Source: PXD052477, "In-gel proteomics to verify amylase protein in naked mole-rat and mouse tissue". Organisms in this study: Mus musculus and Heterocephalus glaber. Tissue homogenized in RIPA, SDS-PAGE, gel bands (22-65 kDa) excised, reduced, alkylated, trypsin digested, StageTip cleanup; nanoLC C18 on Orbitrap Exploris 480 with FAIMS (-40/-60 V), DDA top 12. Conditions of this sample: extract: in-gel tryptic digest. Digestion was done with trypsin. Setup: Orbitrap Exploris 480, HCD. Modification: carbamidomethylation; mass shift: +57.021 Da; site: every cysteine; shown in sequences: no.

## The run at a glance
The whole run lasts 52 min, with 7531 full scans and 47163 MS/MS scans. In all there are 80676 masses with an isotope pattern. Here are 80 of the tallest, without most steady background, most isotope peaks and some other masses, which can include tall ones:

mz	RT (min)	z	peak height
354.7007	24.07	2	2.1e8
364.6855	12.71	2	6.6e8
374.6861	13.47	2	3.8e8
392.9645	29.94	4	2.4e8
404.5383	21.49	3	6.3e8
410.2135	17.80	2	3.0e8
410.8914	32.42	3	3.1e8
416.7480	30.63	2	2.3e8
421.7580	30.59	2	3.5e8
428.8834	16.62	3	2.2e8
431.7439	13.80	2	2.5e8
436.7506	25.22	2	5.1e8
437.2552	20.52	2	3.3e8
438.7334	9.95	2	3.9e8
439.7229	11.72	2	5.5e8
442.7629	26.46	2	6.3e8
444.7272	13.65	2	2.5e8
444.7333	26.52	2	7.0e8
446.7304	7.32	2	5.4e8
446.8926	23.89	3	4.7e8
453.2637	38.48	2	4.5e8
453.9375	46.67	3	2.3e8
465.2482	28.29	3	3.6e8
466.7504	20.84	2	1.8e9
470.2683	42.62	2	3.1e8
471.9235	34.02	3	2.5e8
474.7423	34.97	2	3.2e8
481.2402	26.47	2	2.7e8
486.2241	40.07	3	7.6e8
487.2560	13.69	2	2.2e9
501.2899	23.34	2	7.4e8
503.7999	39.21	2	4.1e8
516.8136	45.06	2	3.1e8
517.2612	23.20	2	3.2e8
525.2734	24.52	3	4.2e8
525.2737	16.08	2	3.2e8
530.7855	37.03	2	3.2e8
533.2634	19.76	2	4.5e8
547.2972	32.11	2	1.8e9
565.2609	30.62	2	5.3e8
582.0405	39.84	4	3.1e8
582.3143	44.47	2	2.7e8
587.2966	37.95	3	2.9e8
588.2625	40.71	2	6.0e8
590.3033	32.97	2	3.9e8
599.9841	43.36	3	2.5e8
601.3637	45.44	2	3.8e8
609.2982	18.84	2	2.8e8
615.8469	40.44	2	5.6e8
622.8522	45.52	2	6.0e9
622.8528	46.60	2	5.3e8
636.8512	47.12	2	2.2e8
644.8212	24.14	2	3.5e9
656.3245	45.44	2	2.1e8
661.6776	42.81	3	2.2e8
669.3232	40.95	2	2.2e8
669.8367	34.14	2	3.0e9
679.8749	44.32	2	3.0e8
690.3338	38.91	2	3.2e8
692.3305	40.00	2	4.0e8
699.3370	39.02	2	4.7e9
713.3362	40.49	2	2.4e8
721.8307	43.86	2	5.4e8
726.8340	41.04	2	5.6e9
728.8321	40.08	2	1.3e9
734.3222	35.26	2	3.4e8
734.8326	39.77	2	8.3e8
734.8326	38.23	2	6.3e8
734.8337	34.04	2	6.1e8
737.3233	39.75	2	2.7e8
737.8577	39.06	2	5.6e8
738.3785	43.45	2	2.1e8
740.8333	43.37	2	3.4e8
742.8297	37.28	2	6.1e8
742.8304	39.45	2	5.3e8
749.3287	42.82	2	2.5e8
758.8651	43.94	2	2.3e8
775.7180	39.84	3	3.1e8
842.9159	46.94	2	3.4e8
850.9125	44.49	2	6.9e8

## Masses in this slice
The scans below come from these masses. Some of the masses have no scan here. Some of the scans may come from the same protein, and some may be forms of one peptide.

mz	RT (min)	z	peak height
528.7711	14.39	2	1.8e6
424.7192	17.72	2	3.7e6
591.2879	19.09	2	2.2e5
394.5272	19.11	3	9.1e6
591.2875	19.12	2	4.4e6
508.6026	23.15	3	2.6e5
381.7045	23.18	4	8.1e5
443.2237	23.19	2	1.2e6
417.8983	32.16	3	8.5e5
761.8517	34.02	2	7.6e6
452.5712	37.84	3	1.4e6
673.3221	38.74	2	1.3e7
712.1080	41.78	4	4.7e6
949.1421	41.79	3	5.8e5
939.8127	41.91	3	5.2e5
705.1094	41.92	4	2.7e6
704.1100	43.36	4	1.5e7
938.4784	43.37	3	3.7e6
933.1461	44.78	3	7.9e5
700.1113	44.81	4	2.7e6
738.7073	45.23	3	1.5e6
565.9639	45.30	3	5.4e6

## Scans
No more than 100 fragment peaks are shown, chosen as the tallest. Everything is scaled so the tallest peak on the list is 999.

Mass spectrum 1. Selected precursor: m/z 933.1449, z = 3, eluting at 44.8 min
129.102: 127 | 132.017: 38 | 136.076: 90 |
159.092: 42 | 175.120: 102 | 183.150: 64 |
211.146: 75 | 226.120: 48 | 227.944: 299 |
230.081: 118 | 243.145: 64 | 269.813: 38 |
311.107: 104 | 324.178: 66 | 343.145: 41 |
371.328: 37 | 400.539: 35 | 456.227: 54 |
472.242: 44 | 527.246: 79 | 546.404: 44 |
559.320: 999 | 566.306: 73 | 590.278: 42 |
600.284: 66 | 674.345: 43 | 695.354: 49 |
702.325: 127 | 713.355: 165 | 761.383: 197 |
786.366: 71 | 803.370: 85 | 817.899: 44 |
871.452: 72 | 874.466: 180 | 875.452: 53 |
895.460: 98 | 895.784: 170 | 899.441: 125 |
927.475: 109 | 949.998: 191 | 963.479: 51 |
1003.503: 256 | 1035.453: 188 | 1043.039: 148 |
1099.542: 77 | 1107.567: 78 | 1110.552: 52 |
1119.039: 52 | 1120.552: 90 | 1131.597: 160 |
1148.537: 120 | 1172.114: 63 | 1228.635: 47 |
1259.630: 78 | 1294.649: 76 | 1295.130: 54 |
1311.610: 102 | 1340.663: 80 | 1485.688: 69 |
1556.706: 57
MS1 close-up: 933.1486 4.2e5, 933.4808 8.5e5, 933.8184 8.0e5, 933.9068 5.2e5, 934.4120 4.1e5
Likeliest peptide: LPMNKEWPSNLDLQKELSDPSSIR
Estimated probability: 0.99
Peak annotations:
559.32 → y5
1003.50 → y9
761.38 → y7
950.00 → y17++
874.47 → y8
713.36 → b6
1131.60 → y10
1043.04 → y18++
899.44 → b7
927.48 → precursor-NH3+++
175.12 → y1
527.25 → PSNLD internal
1107.57 → y19++
211.15 → b2
566.31 → y10++
871.45 → a7
786.37 → PMNKEW internal
324.18 → b3-H2O
600.28 → PMNKE internal
243.15 → NK internal
183.15 → a2
456.23 → b4
695.35 → b6-H2O
1228.64 → y21++
674.35 → y6
159.09 → imm W
590.28 → b10-H2O++
343.15 → PMN internal

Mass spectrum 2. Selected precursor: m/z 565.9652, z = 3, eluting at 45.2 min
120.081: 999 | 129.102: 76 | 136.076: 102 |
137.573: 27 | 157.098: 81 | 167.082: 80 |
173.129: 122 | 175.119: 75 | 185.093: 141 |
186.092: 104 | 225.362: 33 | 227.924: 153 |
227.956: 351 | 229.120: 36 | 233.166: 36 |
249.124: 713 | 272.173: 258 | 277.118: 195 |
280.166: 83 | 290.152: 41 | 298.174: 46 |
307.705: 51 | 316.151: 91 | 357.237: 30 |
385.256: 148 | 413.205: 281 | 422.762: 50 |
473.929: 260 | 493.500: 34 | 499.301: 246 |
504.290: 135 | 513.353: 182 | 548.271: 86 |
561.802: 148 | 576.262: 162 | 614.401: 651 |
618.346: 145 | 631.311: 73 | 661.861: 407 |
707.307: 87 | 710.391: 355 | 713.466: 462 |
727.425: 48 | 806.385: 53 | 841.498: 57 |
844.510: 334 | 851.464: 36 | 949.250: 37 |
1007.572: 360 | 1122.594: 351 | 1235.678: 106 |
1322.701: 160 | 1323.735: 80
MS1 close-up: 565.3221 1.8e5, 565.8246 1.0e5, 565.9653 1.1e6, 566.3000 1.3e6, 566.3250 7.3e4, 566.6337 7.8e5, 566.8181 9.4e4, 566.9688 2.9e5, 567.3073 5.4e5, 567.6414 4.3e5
Likeliest peptide: FEPSLDYMVTKIPR
Estimated probability: 0.99
Peak annotations:
120.08 → imm F
249.12 → a2
614.40 → y5
713.47 → y6
661.86 → y11++
1007.57 → y8
710.39 → y12++
1122.59 → y9
844.51 → y7
413.21 → PSLD internal
473.93 → y12+++
272.17 → y2
277.12 → b2
513.35 → y4
1322.70 → y11
385.26 → y3
561.80 → y9++
618.35 → y10++
185.09 → PS internal
504.29 → y8++
1235.68 → y10
136.08 → imm Y
316.15 → SLD internal
707.31 → PSLDYM internal
280.17 → PSL-H2O internal
157.10 → PS-CO internal
167.08 → PS-H2O internal
175.12 → y1
307.71 → y5++
422.76 → y7++
298.17 → PSL internal
229.12 → LD internal
357.24 → y6++

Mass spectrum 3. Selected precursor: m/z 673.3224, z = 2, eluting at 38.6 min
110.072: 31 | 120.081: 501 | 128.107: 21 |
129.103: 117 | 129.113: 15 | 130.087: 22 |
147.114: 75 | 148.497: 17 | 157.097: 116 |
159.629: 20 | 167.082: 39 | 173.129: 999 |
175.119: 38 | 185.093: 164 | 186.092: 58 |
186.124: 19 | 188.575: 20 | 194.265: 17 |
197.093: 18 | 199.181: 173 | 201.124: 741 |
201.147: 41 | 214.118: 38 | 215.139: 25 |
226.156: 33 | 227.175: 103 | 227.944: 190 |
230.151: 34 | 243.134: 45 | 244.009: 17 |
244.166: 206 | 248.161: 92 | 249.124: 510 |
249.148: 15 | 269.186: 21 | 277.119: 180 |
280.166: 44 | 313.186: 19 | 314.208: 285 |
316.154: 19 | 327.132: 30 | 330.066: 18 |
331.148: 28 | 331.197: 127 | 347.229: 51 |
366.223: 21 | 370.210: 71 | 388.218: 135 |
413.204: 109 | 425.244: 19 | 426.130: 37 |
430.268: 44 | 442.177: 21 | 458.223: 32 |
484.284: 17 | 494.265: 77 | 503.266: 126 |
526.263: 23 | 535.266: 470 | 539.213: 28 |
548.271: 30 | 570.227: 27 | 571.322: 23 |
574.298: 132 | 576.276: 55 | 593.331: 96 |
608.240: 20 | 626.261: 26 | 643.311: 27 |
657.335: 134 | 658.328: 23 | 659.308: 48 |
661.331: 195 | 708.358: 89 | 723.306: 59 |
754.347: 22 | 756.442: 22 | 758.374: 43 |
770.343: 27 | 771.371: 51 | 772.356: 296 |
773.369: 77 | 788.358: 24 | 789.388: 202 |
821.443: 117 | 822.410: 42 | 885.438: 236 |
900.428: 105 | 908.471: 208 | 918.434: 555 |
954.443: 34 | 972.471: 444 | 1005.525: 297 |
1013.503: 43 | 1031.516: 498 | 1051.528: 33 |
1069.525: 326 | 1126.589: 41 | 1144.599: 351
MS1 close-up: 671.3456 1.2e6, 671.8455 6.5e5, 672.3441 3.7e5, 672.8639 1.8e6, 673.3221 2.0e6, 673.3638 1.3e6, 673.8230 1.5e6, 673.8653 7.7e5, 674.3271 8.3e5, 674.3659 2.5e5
Against scan 2, the neutral mass is about 350.24 Da lighter. Recurring here: scan 2's b2. Shifted by that mass: that scan's y7 to 494.27 (y4 here), y8 to 657.34 (y5 here), y9 to 772.36 (y6 here), y10 to 885.44 (y7 here), y11 to 972.47 (y8 here).
Likeliest peptide: FEPSLDYM[+15.9949]VTK
Estimated probability: 0.99
Peak annotations:
249.12 → a2
120.08 → imm F
535.27 → y9++
972.47 → y8
1069.53 → y9
1005.53 → y9-CH4SO
772.36 → y6
885.44 → y7
908.47 → y8-CH4SO
277.12 → b2
657.34 → y5
503.27 → y9-CH4SO++
821.44 → y7-CH4SO
129.10 → y1-H2O
413.20 → PSLD internal
593.33 → y5-CH4SO
248.16 → y2
708.36 → y6-CH4SO
494.27 → y4
147.11 → y1
723.31 → PSLDYM[+15.9949] internal
347.23 → y3
430.27 → y4-CH4SO
230.15 → y2-H2O
526.26 → y9-H2O++
754.35 → y6-H2O
130.09 → y1-NH3
316.15 → SLD internal

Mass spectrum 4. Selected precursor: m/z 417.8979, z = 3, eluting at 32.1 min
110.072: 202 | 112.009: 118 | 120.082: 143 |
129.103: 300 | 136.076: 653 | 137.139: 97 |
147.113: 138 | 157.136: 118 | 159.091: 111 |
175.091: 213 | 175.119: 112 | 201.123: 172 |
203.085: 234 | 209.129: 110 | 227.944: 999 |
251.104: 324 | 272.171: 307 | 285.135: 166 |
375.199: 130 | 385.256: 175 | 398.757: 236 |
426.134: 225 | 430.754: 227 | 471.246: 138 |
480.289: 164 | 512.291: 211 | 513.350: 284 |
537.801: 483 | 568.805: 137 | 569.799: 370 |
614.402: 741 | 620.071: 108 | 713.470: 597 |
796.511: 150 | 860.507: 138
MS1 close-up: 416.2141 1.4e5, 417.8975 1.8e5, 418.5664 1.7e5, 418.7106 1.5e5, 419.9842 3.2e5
Relative to scan 2, this peptide measures about 444.20 Da lighter. The peaks in common include that scan's y1, y2, y3, y4, y5 and y6.
Likeliest peptide: LDYM[+15.9949]VTKIPR
Estimated probability: 0.99
Peak annotations:
614.40 → y5
136.08 → imm Y
713.47 → y6
537.80 → y9-CH4SO++
569.80 → y9++
272.17 → y2
513.35 → y4
398.76 → y7-CH4SO++
430.75 → y7++
426.13 → DYM[+15.9949] internal
512.29 → y8++
385.26 → y3
201.12 → a2
480.29 → y8-CH4SO++
860.51 → y7
175.12 → y1

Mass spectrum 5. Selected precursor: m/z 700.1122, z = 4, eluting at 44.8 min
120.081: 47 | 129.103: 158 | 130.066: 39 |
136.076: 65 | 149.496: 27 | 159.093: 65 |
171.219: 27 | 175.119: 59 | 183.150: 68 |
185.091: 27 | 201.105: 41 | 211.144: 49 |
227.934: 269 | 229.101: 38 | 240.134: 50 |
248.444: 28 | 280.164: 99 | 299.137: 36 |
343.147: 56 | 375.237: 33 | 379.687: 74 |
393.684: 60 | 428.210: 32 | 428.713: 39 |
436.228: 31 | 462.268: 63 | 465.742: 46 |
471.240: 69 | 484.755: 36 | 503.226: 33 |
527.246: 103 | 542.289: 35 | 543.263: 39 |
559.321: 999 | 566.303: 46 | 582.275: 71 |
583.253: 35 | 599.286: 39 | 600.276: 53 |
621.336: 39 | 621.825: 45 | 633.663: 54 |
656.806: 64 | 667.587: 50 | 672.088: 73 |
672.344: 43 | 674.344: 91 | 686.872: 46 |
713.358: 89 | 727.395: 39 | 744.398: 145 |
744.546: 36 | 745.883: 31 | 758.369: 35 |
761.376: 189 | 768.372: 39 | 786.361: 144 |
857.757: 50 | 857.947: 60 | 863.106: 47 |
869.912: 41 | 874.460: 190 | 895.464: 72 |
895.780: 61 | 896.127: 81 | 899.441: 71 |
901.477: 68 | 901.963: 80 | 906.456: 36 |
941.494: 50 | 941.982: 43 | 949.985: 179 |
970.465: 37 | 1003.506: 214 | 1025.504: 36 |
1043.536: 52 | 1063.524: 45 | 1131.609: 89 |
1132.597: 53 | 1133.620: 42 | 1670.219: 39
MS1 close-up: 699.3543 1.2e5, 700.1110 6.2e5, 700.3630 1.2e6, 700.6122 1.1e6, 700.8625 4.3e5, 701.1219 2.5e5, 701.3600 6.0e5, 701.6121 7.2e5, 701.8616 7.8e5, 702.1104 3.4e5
Same neutral mass as scan 1, in a different charge state and at about the same time. Recurring here: that scan's y5, y6, y7, y8, y9, y10, y10++ and y17++.
Likeliest peptide: LPMNKEWPSNLDLQKELSDPSSIR
Estimated probability: 0.99
Peak annotations:
559.32 → y5
1003.51 → y9
874.46 → y8
761.38 → y7
949.99 → y17++
744.40 → y13++
786.36 → PMNKEW internal
527.25 → PSNLD internal
280.16 → y5++
674.34 → y6
1131.61 → y10
713.36 → b6
895.46 → y23+++
899.44 → b7
471.24 → PMNK internal
183.15 → a2
901.48 → y16++
159.09 → imm W
462.27 → y4
857.95 → y15++
175.12 → y1
633.66 → y17+++
941.49 → y17-NH3++
211.14 → b2
863.11 → y22+++
566.30 → y10++
686.87 → y12++
621.83 → y11-NH3++
201.11 → PM-CO internal
621.34 → y11-H2O++
599.29 → b10++
229.10 → PM internal
299.14 → PSN internal
542.29 → y5-NH3
503.23 → MNKE internal
375.24 → y3
185.09 → PS internal

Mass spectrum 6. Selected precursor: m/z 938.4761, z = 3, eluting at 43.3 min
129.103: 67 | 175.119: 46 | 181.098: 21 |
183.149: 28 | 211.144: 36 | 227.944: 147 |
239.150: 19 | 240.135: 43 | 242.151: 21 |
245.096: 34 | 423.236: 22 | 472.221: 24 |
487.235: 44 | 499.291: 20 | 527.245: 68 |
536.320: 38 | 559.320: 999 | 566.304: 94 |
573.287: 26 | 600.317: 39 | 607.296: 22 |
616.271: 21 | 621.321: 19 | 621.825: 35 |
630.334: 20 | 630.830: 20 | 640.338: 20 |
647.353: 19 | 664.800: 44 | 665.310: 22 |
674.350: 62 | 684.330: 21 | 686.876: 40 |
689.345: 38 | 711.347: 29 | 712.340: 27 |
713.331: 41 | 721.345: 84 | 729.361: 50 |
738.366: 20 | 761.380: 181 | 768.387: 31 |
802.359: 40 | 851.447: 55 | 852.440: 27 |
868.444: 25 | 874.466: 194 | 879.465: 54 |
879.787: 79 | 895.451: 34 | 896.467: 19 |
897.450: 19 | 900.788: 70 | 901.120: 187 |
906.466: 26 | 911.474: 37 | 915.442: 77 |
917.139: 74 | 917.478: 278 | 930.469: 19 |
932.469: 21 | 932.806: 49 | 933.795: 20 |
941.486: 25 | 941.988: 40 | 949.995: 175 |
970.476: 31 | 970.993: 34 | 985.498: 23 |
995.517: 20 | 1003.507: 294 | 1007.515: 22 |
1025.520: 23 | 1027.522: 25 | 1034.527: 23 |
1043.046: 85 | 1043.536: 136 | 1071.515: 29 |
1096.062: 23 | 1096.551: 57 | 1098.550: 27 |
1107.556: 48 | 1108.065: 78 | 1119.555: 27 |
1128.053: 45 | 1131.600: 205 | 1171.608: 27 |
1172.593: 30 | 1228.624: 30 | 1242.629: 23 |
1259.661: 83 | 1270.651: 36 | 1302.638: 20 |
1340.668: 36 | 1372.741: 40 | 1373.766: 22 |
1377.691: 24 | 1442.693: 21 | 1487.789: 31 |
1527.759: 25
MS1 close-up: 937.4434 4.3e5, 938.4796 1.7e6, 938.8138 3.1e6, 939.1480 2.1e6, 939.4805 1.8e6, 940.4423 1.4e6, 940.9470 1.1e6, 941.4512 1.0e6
Relative to scan 5, this peptide measures about 15.99 Da heavier. Recurring here: scan 5's y6, y7, y8, y9, y10, y10++, y12++ and y17++. Shifted by that mass, divided by the ion's charge: that scan's b6 to 729.36, b7 to 915.44, y23+++ to 900.79.
Likeliest peptide: LPM[+15.9949]NKEWPSNLDLQKELSDPSSIR
Estimated probability: 0.99
Peak annotations:
559.32 → y5
1003.51 → y9
1131.60 → y10
874.47 → y8
901.12 → y23+++ isotope
761.38 → y7
950.00 → y17++
566.30 → y10++
1043.05 → y18++
721.35 → b12++
1259.66 → y11
1108.07 → y19++ isotope
915.44 → b7
917.14 → precursor-CH4SO+++
900.79 → y23+++
527.25 → PSNLD internal
674.35 → y6
851.45 → b7-CH4SO
729.36 → b6
932.81 → precursor-NH3+++
1107.56 → y19++
175.12 → y1
1128.05 → b19++
487.24 → PM[+15.9949]NK internal
686.88 → y12++
802.36 → PM[+15.9949]NKEW internal
1372.74 → y12
941.99 → y17-NH3++ isotope
600.32 → b5
536.32 → b5-CH4SO
211.14 → b2
621.83 → y11-NH3++
245.10 → PM[+15.9949] internal
1487.79 → y13
970.48 → b16++
1228.62 → y21++
711.35 → b6-H2O
183.15 → a2
1119.56 → b19-NH3++
1098.55 → y19-H2O++
712.34 → b6-NH3
1171.61 → y20++
941.49 → y17-NH3++
472.22 → b4
1034.53 → y18-NH3++
1242.63 → y11-NH3
985.50 → y9-H2O
932.47 → precursor-H2O+++
242.15 → LQ internal
630.83 → y11++ isotope
499.29 → LQKE internal
630.33 → y11++
621.32 → y11-H2O++
897.45 → b15-NH3++

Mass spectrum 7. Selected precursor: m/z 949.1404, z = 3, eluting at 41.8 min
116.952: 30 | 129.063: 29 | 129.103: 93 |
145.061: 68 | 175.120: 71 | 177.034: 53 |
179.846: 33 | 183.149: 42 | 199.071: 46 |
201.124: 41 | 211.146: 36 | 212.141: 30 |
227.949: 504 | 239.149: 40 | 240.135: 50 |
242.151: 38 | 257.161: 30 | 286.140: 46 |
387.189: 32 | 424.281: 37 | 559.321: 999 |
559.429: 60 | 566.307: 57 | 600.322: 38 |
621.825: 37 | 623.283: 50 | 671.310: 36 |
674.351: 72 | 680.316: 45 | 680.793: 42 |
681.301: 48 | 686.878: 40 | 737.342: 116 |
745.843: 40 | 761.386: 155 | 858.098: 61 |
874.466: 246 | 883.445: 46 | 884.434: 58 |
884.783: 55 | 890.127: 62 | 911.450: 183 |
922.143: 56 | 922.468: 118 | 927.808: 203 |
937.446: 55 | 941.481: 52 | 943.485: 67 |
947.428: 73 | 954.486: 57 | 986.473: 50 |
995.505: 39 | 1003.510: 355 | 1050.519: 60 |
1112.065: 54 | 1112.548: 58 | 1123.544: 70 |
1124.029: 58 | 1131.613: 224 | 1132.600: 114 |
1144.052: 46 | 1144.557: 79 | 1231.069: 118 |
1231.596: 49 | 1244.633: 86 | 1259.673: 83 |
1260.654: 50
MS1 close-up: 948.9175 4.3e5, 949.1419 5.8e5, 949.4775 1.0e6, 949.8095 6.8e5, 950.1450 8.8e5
Compared with scan 6, the neutral mass is about 31.99 Da heavier. Recurring here: scan 6's y6, y7, y8, y9, y10, y10++, y11 and y12++. Moved by the same mass, divided by the ion's charge: scan 6's b7 to 947.43, b12++ to 737.34, b16++ to 986.47, b19++ to 1144.05, y19++ to 1123.54.
Likeliest peptide: LPM[+15.9949]NKEW[+31.9898]PSNLDLQKELSDPSSIR
Estimated probability: 0.85
Peak annotations:
559.32 → y5
1003.51 → y9
874.47 → y8
1131.61 → y10
927.81 → precursor-CH4SO+++
911.45 → y23+++
761.39 → y7
737.34 → b12++
1244.63 → y21++
1259.67 → y11
1144.56 → b19++ isotope
947.43 → b7
674.35 → y6
175.12 → y1
1123.54 → y19++
943.49 → precursor-NH3+++
1050.52 → y18-NH3++
566.31 → y10++
941.48 → y17-NH3++
986.47 → b16++
623.28 → b10++
1144.05 → b19++
183.15 → a2
201.12 → LS internal
686.88 → y12++
600.32 → b5
242.15 → LQ internal
621.83 → y11-NH3++
671.31 → b11-NH3++
211.15 → b2
257.16 → QK internal

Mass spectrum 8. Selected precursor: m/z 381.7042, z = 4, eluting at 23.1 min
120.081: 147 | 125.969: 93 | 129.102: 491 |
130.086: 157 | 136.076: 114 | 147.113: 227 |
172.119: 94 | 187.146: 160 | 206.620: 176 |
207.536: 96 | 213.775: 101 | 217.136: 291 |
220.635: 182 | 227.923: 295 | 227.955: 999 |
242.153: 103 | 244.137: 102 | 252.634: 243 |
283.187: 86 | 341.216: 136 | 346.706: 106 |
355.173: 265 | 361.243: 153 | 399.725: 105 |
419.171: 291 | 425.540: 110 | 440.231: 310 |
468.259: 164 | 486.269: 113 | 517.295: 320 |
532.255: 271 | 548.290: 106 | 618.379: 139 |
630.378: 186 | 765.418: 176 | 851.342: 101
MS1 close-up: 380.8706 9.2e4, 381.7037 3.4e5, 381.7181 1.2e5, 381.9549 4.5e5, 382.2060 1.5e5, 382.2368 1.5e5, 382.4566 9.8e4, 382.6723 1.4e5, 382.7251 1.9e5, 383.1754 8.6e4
Likeliest peptide: M[+15.9949]RDILNM[+15.9949]EKTLK
Estimated probability: 0.99
Peak annotations:
129.10 → y1-H2O
440.23 → y7++
419.17 → b3
532.26 → b4
355.17 → b3-CH4SO
147.11 → y1
765.42 → y6
468.26 → b4-CH4SO
130.09 → y1-NH3
361.24 → y3
618.38 → y5
341.22 → ILN internal
172.12 → y3-H2O++

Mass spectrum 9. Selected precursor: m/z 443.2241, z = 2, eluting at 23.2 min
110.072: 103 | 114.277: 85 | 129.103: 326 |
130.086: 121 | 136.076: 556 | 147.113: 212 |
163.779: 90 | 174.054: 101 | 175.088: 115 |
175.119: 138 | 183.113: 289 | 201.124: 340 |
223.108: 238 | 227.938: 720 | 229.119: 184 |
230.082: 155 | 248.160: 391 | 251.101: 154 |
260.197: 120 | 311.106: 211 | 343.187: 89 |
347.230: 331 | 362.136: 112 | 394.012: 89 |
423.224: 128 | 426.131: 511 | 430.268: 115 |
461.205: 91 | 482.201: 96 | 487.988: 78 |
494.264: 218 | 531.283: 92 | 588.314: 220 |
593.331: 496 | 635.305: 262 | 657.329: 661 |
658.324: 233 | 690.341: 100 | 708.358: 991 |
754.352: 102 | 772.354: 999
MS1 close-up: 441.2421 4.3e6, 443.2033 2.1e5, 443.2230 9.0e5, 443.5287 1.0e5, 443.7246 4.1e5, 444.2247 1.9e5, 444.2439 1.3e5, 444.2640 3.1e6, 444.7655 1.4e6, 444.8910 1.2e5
Compared with scan 4, this peptide measures about 366.24 Da lighter. Moved by the same mass: scan 4's y4 to 147.11 (y1 here), y5 to 248.16 (y2 here), y6 to 347.23 (y3 here), y7 to 494.26 (y4 here).
Likeliest peptide: LDYM[+15.9949]VTK
Estimated probability: 0.99
Peak annotations:
772.35 → y6
708.36 → y6-CH4SO
657.33 → y5
136.08 → imm Y
426.13 → DYM[+15.9949] internal
593.33 → y5-CH4SO
248.16 → y2
201.12 → a2
347.23 → y3
129.10 → y1-H2O
494.26 → y4
147.11 → y1
229.12 → b2
130.09 → y1-NH3
430.27 → y4-CH4SO
754.35 → y6-H2O

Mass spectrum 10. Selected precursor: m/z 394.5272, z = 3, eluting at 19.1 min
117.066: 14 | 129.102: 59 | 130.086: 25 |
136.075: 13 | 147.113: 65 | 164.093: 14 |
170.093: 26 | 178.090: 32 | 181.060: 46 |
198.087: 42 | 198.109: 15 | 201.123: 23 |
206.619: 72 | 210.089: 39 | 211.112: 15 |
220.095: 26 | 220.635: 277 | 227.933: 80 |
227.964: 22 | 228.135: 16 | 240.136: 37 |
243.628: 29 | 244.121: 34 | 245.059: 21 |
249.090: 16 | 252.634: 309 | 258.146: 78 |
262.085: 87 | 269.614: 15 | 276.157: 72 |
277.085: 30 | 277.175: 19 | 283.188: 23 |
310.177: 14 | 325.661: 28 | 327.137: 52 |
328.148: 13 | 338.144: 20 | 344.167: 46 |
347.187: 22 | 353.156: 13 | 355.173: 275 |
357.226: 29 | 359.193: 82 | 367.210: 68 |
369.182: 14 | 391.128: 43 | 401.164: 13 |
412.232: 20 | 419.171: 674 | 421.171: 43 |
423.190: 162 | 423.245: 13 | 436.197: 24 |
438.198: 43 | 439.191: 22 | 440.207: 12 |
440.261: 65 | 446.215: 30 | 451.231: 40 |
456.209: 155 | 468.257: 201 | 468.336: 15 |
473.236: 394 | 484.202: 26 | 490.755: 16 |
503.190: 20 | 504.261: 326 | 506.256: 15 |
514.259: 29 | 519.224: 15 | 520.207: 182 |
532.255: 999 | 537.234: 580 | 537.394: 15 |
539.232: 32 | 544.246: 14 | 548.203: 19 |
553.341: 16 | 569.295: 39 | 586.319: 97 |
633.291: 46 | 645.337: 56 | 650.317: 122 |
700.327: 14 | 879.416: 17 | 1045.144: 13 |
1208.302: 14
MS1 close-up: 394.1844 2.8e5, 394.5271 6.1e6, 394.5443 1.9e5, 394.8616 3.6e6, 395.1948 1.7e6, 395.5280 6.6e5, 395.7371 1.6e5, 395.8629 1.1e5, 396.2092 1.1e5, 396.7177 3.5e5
Relative to scan 8, this peptide measures about 342.23 Da lighter. Recurring here: that scan's b3, b4 and y1. Shifted by that mass: scan 8's y5 to 276.16 (y2 here), y6 to 423.19 (y3 here).
Likeliest peptide: M[+15.9949]RDILNM[+15.9949]EK
Estimated probability: 0.99
Peak annotations:
532.26 → b4
419.17 → b3
537.23 → y4
473.24 → y4-CH4SO
504.26 → a4
355.17 → b3-CH4SO
468.26 → b4-CH4SO
520.21 → y4-NH3
423.19 → y3
650.32 → y5
586.32 → y5-CH4SO
262.09 → NM[+15.9949] internal
359.19 → y3-CH4SO
258.15 → y2-H2O
276.16 → y2
147.11 → y1
129.10 → y1-H2O
645.34 → b5
633.29 → y5-NH3
391.13 → NM[+15.9949]E internal
210.09 → b3++
277.09 → M[+15.9949]E internal
325.66 → y5++
130.09 → y1-NH3
228.14 → LN internal
249.09 → M[+15.9949]E-CO internal
519.22 → y4-H2O
401.16 → b3-H2O

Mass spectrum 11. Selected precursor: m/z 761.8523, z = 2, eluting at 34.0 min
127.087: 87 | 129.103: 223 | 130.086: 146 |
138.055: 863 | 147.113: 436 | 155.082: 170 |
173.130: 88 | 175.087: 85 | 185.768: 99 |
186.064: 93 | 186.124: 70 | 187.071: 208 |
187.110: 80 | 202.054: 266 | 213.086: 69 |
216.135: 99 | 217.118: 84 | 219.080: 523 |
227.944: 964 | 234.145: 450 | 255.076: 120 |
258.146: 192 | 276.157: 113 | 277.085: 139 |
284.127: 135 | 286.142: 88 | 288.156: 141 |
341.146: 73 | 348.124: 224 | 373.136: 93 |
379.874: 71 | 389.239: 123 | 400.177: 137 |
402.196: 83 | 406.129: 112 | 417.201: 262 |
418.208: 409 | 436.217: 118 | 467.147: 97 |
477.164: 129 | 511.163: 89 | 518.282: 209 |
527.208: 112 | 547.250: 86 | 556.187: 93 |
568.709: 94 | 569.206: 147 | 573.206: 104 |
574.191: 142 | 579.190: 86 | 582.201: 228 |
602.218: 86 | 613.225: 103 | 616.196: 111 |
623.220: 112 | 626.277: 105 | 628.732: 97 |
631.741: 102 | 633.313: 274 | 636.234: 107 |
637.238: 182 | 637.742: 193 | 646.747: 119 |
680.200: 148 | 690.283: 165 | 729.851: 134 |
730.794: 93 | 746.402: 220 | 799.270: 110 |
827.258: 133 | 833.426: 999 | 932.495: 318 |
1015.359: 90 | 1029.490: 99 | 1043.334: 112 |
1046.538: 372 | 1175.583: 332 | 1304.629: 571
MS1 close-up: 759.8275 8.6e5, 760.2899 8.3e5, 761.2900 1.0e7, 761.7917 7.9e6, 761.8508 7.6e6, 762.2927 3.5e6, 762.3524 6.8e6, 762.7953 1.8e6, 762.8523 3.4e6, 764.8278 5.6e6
Likeliest peptide: AM[+15.9949]EENVSLDEIEK
Estimated probability: 0.99
Peak annotations:
833.43 → y7
1304.63 → y11
219.08 → b2
147.11 → y1
1046.54 → y9
1175.58 → y10
932.50 → y8
633.31 → y5
348.12 → b3
129.10 → y1-H2O
746.40 → y6
518.28 → y4
258.15 → y2-H2O
155.08 → b2-CH4SO
690.28 → b6
130.09 → y1-NH3
574.19 → b5-NH3
284.13 → b3-CH4SO
729.85 → precursor-CH4SO++
477.16 → b4
389.24 → y3
276.16 → y2
406.13 → M[+15.9949]EE internal
527.21 → b5-CH4SO
626.28 → b6-CH4SO
573.21 → b5-H2O
373.14 → EEN internal

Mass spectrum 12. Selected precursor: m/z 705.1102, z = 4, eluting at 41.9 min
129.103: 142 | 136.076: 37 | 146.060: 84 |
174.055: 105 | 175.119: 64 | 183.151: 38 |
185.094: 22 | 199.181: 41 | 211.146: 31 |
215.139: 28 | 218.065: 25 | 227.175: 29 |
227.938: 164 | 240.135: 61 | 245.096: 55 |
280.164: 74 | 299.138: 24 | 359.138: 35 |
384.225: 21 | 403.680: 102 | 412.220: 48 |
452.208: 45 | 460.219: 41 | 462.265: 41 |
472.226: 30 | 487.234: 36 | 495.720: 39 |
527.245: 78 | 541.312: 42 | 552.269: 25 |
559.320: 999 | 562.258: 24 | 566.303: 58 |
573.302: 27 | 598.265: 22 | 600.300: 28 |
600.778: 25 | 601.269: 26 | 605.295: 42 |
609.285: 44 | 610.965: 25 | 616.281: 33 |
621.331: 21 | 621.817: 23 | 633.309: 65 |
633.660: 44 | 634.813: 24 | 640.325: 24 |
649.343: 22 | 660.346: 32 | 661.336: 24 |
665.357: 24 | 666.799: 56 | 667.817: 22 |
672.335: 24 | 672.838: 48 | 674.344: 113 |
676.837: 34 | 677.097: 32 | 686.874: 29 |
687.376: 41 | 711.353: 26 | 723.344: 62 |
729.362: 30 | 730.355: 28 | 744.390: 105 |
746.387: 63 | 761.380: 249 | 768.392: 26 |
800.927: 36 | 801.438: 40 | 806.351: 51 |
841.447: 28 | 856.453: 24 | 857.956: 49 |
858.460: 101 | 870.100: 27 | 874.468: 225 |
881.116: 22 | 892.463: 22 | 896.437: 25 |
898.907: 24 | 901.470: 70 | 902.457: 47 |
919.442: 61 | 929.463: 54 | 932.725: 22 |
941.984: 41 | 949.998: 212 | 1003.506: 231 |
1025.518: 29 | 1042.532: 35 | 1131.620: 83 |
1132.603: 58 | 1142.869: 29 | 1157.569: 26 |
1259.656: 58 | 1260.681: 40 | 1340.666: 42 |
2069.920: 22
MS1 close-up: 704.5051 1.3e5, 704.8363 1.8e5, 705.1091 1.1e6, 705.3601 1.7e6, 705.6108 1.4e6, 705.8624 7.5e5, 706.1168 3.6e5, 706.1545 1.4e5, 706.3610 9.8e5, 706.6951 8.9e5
Against scan 6, this peptide measures about 4.01 Da heavier. The peaks in common include that scan's y7, y8, y9, y10, y10++, y11, y12++ and y17++. Moved by the same mass, divided by the ion's charge: scan 6's b7 to 919.44, b12++ to 723.34.
Likeliest peptide: LPM[+15.9949]NKEW[+3.9949]PSNLDLQKELSDPSSIR
Estimated probability: 0.90
Peak annotations:
559.32 → y5
761.38 → y7
1003.51 → y9
874.47 → y8
950.00 → y17++
674.34 → y6
744.39 → y13++
1131.62 → y10
527.25 → PSNLD internal
280.16 → y5++
901.47 → y16++
175.12 → y1
723.34 → b12++
919.44 → b7
1259.66 → y11
566.30 → y10++
245.10 → PM[+15.9949] internal
806.35 → PM[+15.9949]NKEW[+3.9949] internal
857.96 → y15++
412.22 → PSNL internal
609.29 → b10++
633.66 → y17+++
541.31 → y5-H2O
462.27 → y4
460.22 → b7++
687.38 → y12++ isotope
183.15 → a2
800.93 → y14++
487.23 → PM[+15.9949]NK internal
359.14 → PM[+15.9949]N internal
676.84 → y23++++
616.28 → PM[+15.9949]NKE internal
211.15 → b2
472.23 → b4
729.36 → b6
686.87 → y12++
711.35 → b6-H2O
552.27 → b9++
600.78 → b10-NH3++
856.45 → y8-H2O
621.82 → y11-NH3++
185.09 → PS internal
892.46 → y16-H2O++
621.33 → y11-H2O++

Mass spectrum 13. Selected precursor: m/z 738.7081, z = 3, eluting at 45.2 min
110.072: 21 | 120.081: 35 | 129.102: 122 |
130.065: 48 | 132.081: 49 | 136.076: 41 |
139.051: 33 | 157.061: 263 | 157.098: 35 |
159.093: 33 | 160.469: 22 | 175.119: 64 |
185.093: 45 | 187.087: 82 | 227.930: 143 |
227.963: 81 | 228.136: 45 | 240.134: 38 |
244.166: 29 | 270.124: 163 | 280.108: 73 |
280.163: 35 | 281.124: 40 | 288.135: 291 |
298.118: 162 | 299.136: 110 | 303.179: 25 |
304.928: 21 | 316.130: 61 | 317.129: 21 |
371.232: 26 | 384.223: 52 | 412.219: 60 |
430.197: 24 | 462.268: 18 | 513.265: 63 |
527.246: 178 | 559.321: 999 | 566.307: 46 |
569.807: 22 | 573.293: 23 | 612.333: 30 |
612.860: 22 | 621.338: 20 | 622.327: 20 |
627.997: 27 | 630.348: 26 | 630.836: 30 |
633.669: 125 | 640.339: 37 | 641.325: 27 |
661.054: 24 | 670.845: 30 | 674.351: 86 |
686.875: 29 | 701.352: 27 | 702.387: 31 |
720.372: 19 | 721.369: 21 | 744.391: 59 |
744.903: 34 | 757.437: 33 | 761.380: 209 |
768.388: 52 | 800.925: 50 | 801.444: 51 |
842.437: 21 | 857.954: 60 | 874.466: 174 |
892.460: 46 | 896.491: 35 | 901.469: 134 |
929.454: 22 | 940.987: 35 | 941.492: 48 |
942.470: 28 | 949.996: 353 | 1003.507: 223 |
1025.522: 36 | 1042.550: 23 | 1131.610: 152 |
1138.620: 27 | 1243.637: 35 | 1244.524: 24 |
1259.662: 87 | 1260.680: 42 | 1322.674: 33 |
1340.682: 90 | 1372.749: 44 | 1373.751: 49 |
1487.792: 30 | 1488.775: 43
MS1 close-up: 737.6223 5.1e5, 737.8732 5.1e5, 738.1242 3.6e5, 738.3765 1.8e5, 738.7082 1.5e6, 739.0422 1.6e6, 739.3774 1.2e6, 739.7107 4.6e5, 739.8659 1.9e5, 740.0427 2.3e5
Relative to scan 1, this peptide measures about 583.31 Da lighter. Recurring here: scan 1's y5, y6, y7, y8, y9, y10, y10++ and y17++. Moved by the same mass: that scan's b7 to 316.13 (b2 here).
Likeliest peptide: EWPSNLDLQKELSDPSSIR
Estimated probability: 0.99
Peak annotations:
559.32 → y5
950.00 → y17++
288.14 → a2
1003.51 → y9
761.38 → y7
527.25 → PSNLD internal
874.47 → y8
298.12 → b2-H2O
1131.61 → y10
901.47 → y16++
633.67 → y17+++
299.14 → PSN internal
1259.66 → y11
674.35 → y6
175.12 → y1
316.13 → b2
412.22 → PSNL internal
857.95 → y15++
744.39 → y13++
800.93 → y14++
1373.75 → y12 isotope
941.49 → y17-NH3++
892.46 → y16-H2O++
566.31 → y10++
185.09 → PS internal
228.14 → NL internal
1372.75 → y12
281.12 → PSN-H2O internal
280.16 → y5++
940.99 → y17-H2O++
157.10 → PS-CO internal
159.09 → imm W
686.88 → y12++
371.23 → KEL internal
430.20 → SNLD internal
462.27 → y4

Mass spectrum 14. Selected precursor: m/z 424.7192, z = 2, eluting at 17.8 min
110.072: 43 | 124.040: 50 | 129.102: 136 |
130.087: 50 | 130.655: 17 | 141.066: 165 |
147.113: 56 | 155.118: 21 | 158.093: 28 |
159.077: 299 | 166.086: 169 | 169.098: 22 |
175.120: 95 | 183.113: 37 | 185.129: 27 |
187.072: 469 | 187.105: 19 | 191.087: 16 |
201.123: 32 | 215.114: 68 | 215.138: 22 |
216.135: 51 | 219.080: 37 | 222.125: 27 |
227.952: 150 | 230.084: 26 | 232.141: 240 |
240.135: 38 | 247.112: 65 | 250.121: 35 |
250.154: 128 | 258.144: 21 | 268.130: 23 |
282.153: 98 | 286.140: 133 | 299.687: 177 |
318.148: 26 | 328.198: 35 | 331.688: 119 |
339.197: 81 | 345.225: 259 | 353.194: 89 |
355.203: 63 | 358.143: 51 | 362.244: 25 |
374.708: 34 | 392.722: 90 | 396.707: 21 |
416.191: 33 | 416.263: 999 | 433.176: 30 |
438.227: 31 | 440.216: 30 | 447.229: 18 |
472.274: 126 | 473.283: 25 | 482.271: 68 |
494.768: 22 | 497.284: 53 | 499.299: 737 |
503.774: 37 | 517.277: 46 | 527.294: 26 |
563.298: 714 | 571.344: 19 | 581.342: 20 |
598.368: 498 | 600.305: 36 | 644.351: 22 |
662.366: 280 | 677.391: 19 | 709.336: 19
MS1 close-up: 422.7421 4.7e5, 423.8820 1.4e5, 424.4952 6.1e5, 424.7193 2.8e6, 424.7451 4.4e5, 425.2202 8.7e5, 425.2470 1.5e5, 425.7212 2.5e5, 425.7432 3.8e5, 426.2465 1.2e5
Likeliest peptide: GEVM[+15.9949]AIGR
Estimated probability: 0.99
Peak annotations:
416.26 → y4
499.30 → y5-CH4SO
563.30 → y5
598.37 → y6-CH4SO
187.07 → b2
159.08 → a2
662.37 → y6
345.23 → y3
232.14 → y2
299.69 → y6-CH4SO++
286.14 → b3
250.15 → y5-CH4SO++
331.69 → y6++
282.15 → y5++
175.12 → y1
392.72 → precursor-CH4SO++
215.11 → y2-NH3
247.11 → VM[+15.9949] internal
219.08 → M[+15.9949]A internal
328.20 → y3-NH3
433.18 → b4
440.22 → b5-CH4SO
158.09 → y1-NH3
185.13 → AI internal
318.15 → VM[+15.9949]A internal
268.13 → b3-H2O
258.14 → a3
191.09 → M[+15.9949]A-CO internal

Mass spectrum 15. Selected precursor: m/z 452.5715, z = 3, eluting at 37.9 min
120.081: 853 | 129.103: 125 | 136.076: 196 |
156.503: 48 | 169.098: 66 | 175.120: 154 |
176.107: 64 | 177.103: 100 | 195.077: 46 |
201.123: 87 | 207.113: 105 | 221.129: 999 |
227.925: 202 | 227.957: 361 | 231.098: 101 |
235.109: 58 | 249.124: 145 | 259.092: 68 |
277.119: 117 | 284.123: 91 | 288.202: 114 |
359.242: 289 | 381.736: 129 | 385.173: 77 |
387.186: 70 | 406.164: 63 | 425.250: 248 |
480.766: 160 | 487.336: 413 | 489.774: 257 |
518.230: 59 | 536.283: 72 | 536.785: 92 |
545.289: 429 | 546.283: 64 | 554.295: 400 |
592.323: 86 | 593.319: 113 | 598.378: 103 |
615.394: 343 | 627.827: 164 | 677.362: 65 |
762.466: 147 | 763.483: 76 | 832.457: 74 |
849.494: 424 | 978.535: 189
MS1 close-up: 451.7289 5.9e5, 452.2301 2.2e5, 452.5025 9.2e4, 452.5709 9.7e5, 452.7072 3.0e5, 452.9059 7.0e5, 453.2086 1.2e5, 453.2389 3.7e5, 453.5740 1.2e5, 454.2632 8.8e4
Likeliest peptide: TFEESFQKALR
Estimated probability: 0.99
Peak annotations:
221.13 → a2
120.08 → imm F
545.29 → y9-H2O++
849.49 → y7
487.34 → y4
554.30 → y9++
615.39 → y5
359.24 → y3
489.77 → y8++
425.25 → y7++
978.54 → y8
627.83 → y10++
480.77 → y8-H2O++
175.12 → y1
762.47 → y6
249.12 → b2
381.74 → y6++
277.12 → FE internal
288.20 → y2
207.11 → SF-CO internal
231.10 → EE-CO internal
259.09 → EE internal
406.16 → FEE internal
235.11 → SF internal

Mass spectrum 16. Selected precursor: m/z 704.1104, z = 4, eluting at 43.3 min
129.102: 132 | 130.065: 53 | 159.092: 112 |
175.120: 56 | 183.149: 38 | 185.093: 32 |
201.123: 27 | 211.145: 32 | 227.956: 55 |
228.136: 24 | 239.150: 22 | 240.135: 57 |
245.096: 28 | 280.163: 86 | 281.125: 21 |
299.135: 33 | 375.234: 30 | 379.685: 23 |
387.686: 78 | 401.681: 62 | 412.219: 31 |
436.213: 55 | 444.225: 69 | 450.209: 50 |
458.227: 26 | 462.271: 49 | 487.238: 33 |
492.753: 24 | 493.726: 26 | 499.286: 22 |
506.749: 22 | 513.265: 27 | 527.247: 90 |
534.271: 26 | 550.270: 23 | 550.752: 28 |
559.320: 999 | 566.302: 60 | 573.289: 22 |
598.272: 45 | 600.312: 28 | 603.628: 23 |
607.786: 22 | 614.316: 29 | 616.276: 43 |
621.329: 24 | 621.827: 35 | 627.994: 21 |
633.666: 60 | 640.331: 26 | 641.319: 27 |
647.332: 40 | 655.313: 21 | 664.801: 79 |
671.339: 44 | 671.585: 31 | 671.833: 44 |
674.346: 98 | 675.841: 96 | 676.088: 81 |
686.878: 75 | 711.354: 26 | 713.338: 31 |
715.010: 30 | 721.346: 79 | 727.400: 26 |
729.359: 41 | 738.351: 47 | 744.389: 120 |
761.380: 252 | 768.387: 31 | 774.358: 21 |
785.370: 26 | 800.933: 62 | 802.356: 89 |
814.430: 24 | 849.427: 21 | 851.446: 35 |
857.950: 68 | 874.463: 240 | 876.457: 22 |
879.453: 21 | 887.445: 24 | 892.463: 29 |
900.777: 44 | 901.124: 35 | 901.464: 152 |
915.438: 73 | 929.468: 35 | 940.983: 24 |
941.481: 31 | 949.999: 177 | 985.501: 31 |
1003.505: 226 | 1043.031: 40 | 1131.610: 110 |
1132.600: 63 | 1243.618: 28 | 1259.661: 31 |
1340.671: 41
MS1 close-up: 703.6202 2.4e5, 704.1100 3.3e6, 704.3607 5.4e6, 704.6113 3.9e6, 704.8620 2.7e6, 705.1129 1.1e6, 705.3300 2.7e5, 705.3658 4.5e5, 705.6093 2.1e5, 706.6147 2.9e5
The same neutral mass as scan 6, in a different charge state and at about the same time. The peaks in common include that scan's y9, y10, y10++, y11, y12++, y17++, y18++ and y23+++.
Likeliest peptide: LPM[+15.9949]NKEWPSNLDLQKELSDPSSIR
Estimated probability: 0.99
Peak annotations:
559.32 → y5
761.38 → y7
874.46 → y8
1003.51 → y9
950.00 → y17++
901.46 → y16++
744.39 → y13++
159.09 → imm W
1131.61 → y10
674.35 → y6
675.84 → y23++++
527.25 → PSNLD internal
802.36 → PM[+15.9949]NKEW internal
280.16 → y5++
676.09 → y23++++ isotope
721.35 → b12++
686.88 → y12++
915.44 → b7
444.23 → KEW internal
857.95 → y15++
800.93 → y14++
633.67 → y17+++
566.30 → y10++
175.12 → y1
462.27 → y4
598.27 → b10-H2O++
900.78 → y23+++
616.28 → PM[+15.9949]NKE internal
729.36 → b6
647.33 → b16+++
1043.03 → y18++
183.15 → a2
621.83 → y11-NH3++
851.45 → b7-CH4SO
299.14 → PSN internal
185.09 → PS internal
211.15 → b2
985.50 → y9-H2O
941.48 → y17-NH3++
1259.66 → y11
412.22 → PSNL internal
375.23 → y3
892.46 → y16-H2O++
245.10 → PM[+15.9949] internal
600.31 → b5
201.12 → LS internal
458.23 → b7++
640.33 → PSNLDL internal
711.35 → b6-H2O
621.33 → y11-H2O++
228.14 → NL internal
887.45 → a7
940.98 → y17-H2O++
550.27 → b9++
499.29 → LQKE internal
506.75 → b8++
281.13 → PSN-H2O internal
849.43 → y15-NH3++
655.31 → b11-NH3++

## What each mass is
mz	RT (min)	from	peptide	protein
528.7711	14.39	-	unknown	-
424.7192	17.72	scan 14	GEVM[+15.9949]AIGR	CPS1
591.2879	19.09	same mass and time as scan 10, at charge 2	M[+15.9949]RDILNM[+15.9949]EK	CPS1
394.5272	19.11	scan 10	M[+15.9949]RDILNM[+15.9949]EK	CPS1
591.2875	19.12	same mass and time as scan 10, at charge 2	M[+15.9949]RDILNM[+15.9949]EK	CPS1
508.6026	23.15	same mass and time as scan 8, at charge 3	M[+15.9949]RDILNM[+15.9949]EKTLK	CPS1
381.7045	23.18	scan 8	M[+15.9949]RDILNM[+15.9949]EKTLK	CPS1
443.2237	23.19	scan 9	LDYM[+15.9949]VTK	CPS1
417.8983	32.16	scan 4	LDYM[+15.9949]VTKIPR	CPS1
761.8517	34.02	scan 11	AM[+15.9949]EENVSLDEIEK	CPS1
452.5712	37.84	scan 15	TFEESFQKALR	CPS1
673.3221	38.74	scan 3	FEPSLDYM[+15.9949]VTK	CPS1
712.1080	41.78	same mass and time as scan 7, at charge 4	LPM[+15.9949]NKEW[+31.9898]PSNLDLQKELSDPSSIR	CPS1
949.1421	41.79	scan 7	LPM[+15.9949]NKEW[+31.9898]PSNLDLQKELSDPSSIR	CPS1
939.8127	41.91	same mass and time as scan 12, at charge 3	LPM[+15.9949]NKEW[+3.9949]PSNLDLQKELSDPSSIR	CPS1
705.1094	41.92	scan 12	LPM[+15.9949]NKEW[+3.9949]PSNLDLQKELSDPSSIR	CPS1
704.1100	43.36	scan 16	LPM[+15.9949]NKEWPSNLDLQKELSDPSSIR	CPS1
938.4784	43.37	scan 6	LPM[+15.9949]NKEWPSNLDLQKELSDPSSIR	CPS1
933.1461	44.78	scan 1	LPMNKEWPSNLDLQKELSDPSSIR	CPS1
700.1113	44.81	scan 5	LPMNKEWPSNLDLQKELSDPSSIR	CPS1
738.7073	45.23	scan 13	EWPSNLDLQKELSDPSSIR	CPS1
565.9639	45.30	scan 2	FEPSLDYMVTKIPR	CPS1

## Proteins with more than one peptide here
- Scans 1, 2, 3, 4, 5, 6, 7, 8, 9, 10, 11, 12, 13, 14, 15 and 16: 11 peptides of Carbamoyl-phosphate synthase [ammonia], mitochondrial (CPS1, A0A0P6J923, Heterocephalus glaber). These scans cover residues 763-776, 797-815, 828-851, 858-870 and 882-893 of its 1501 residues.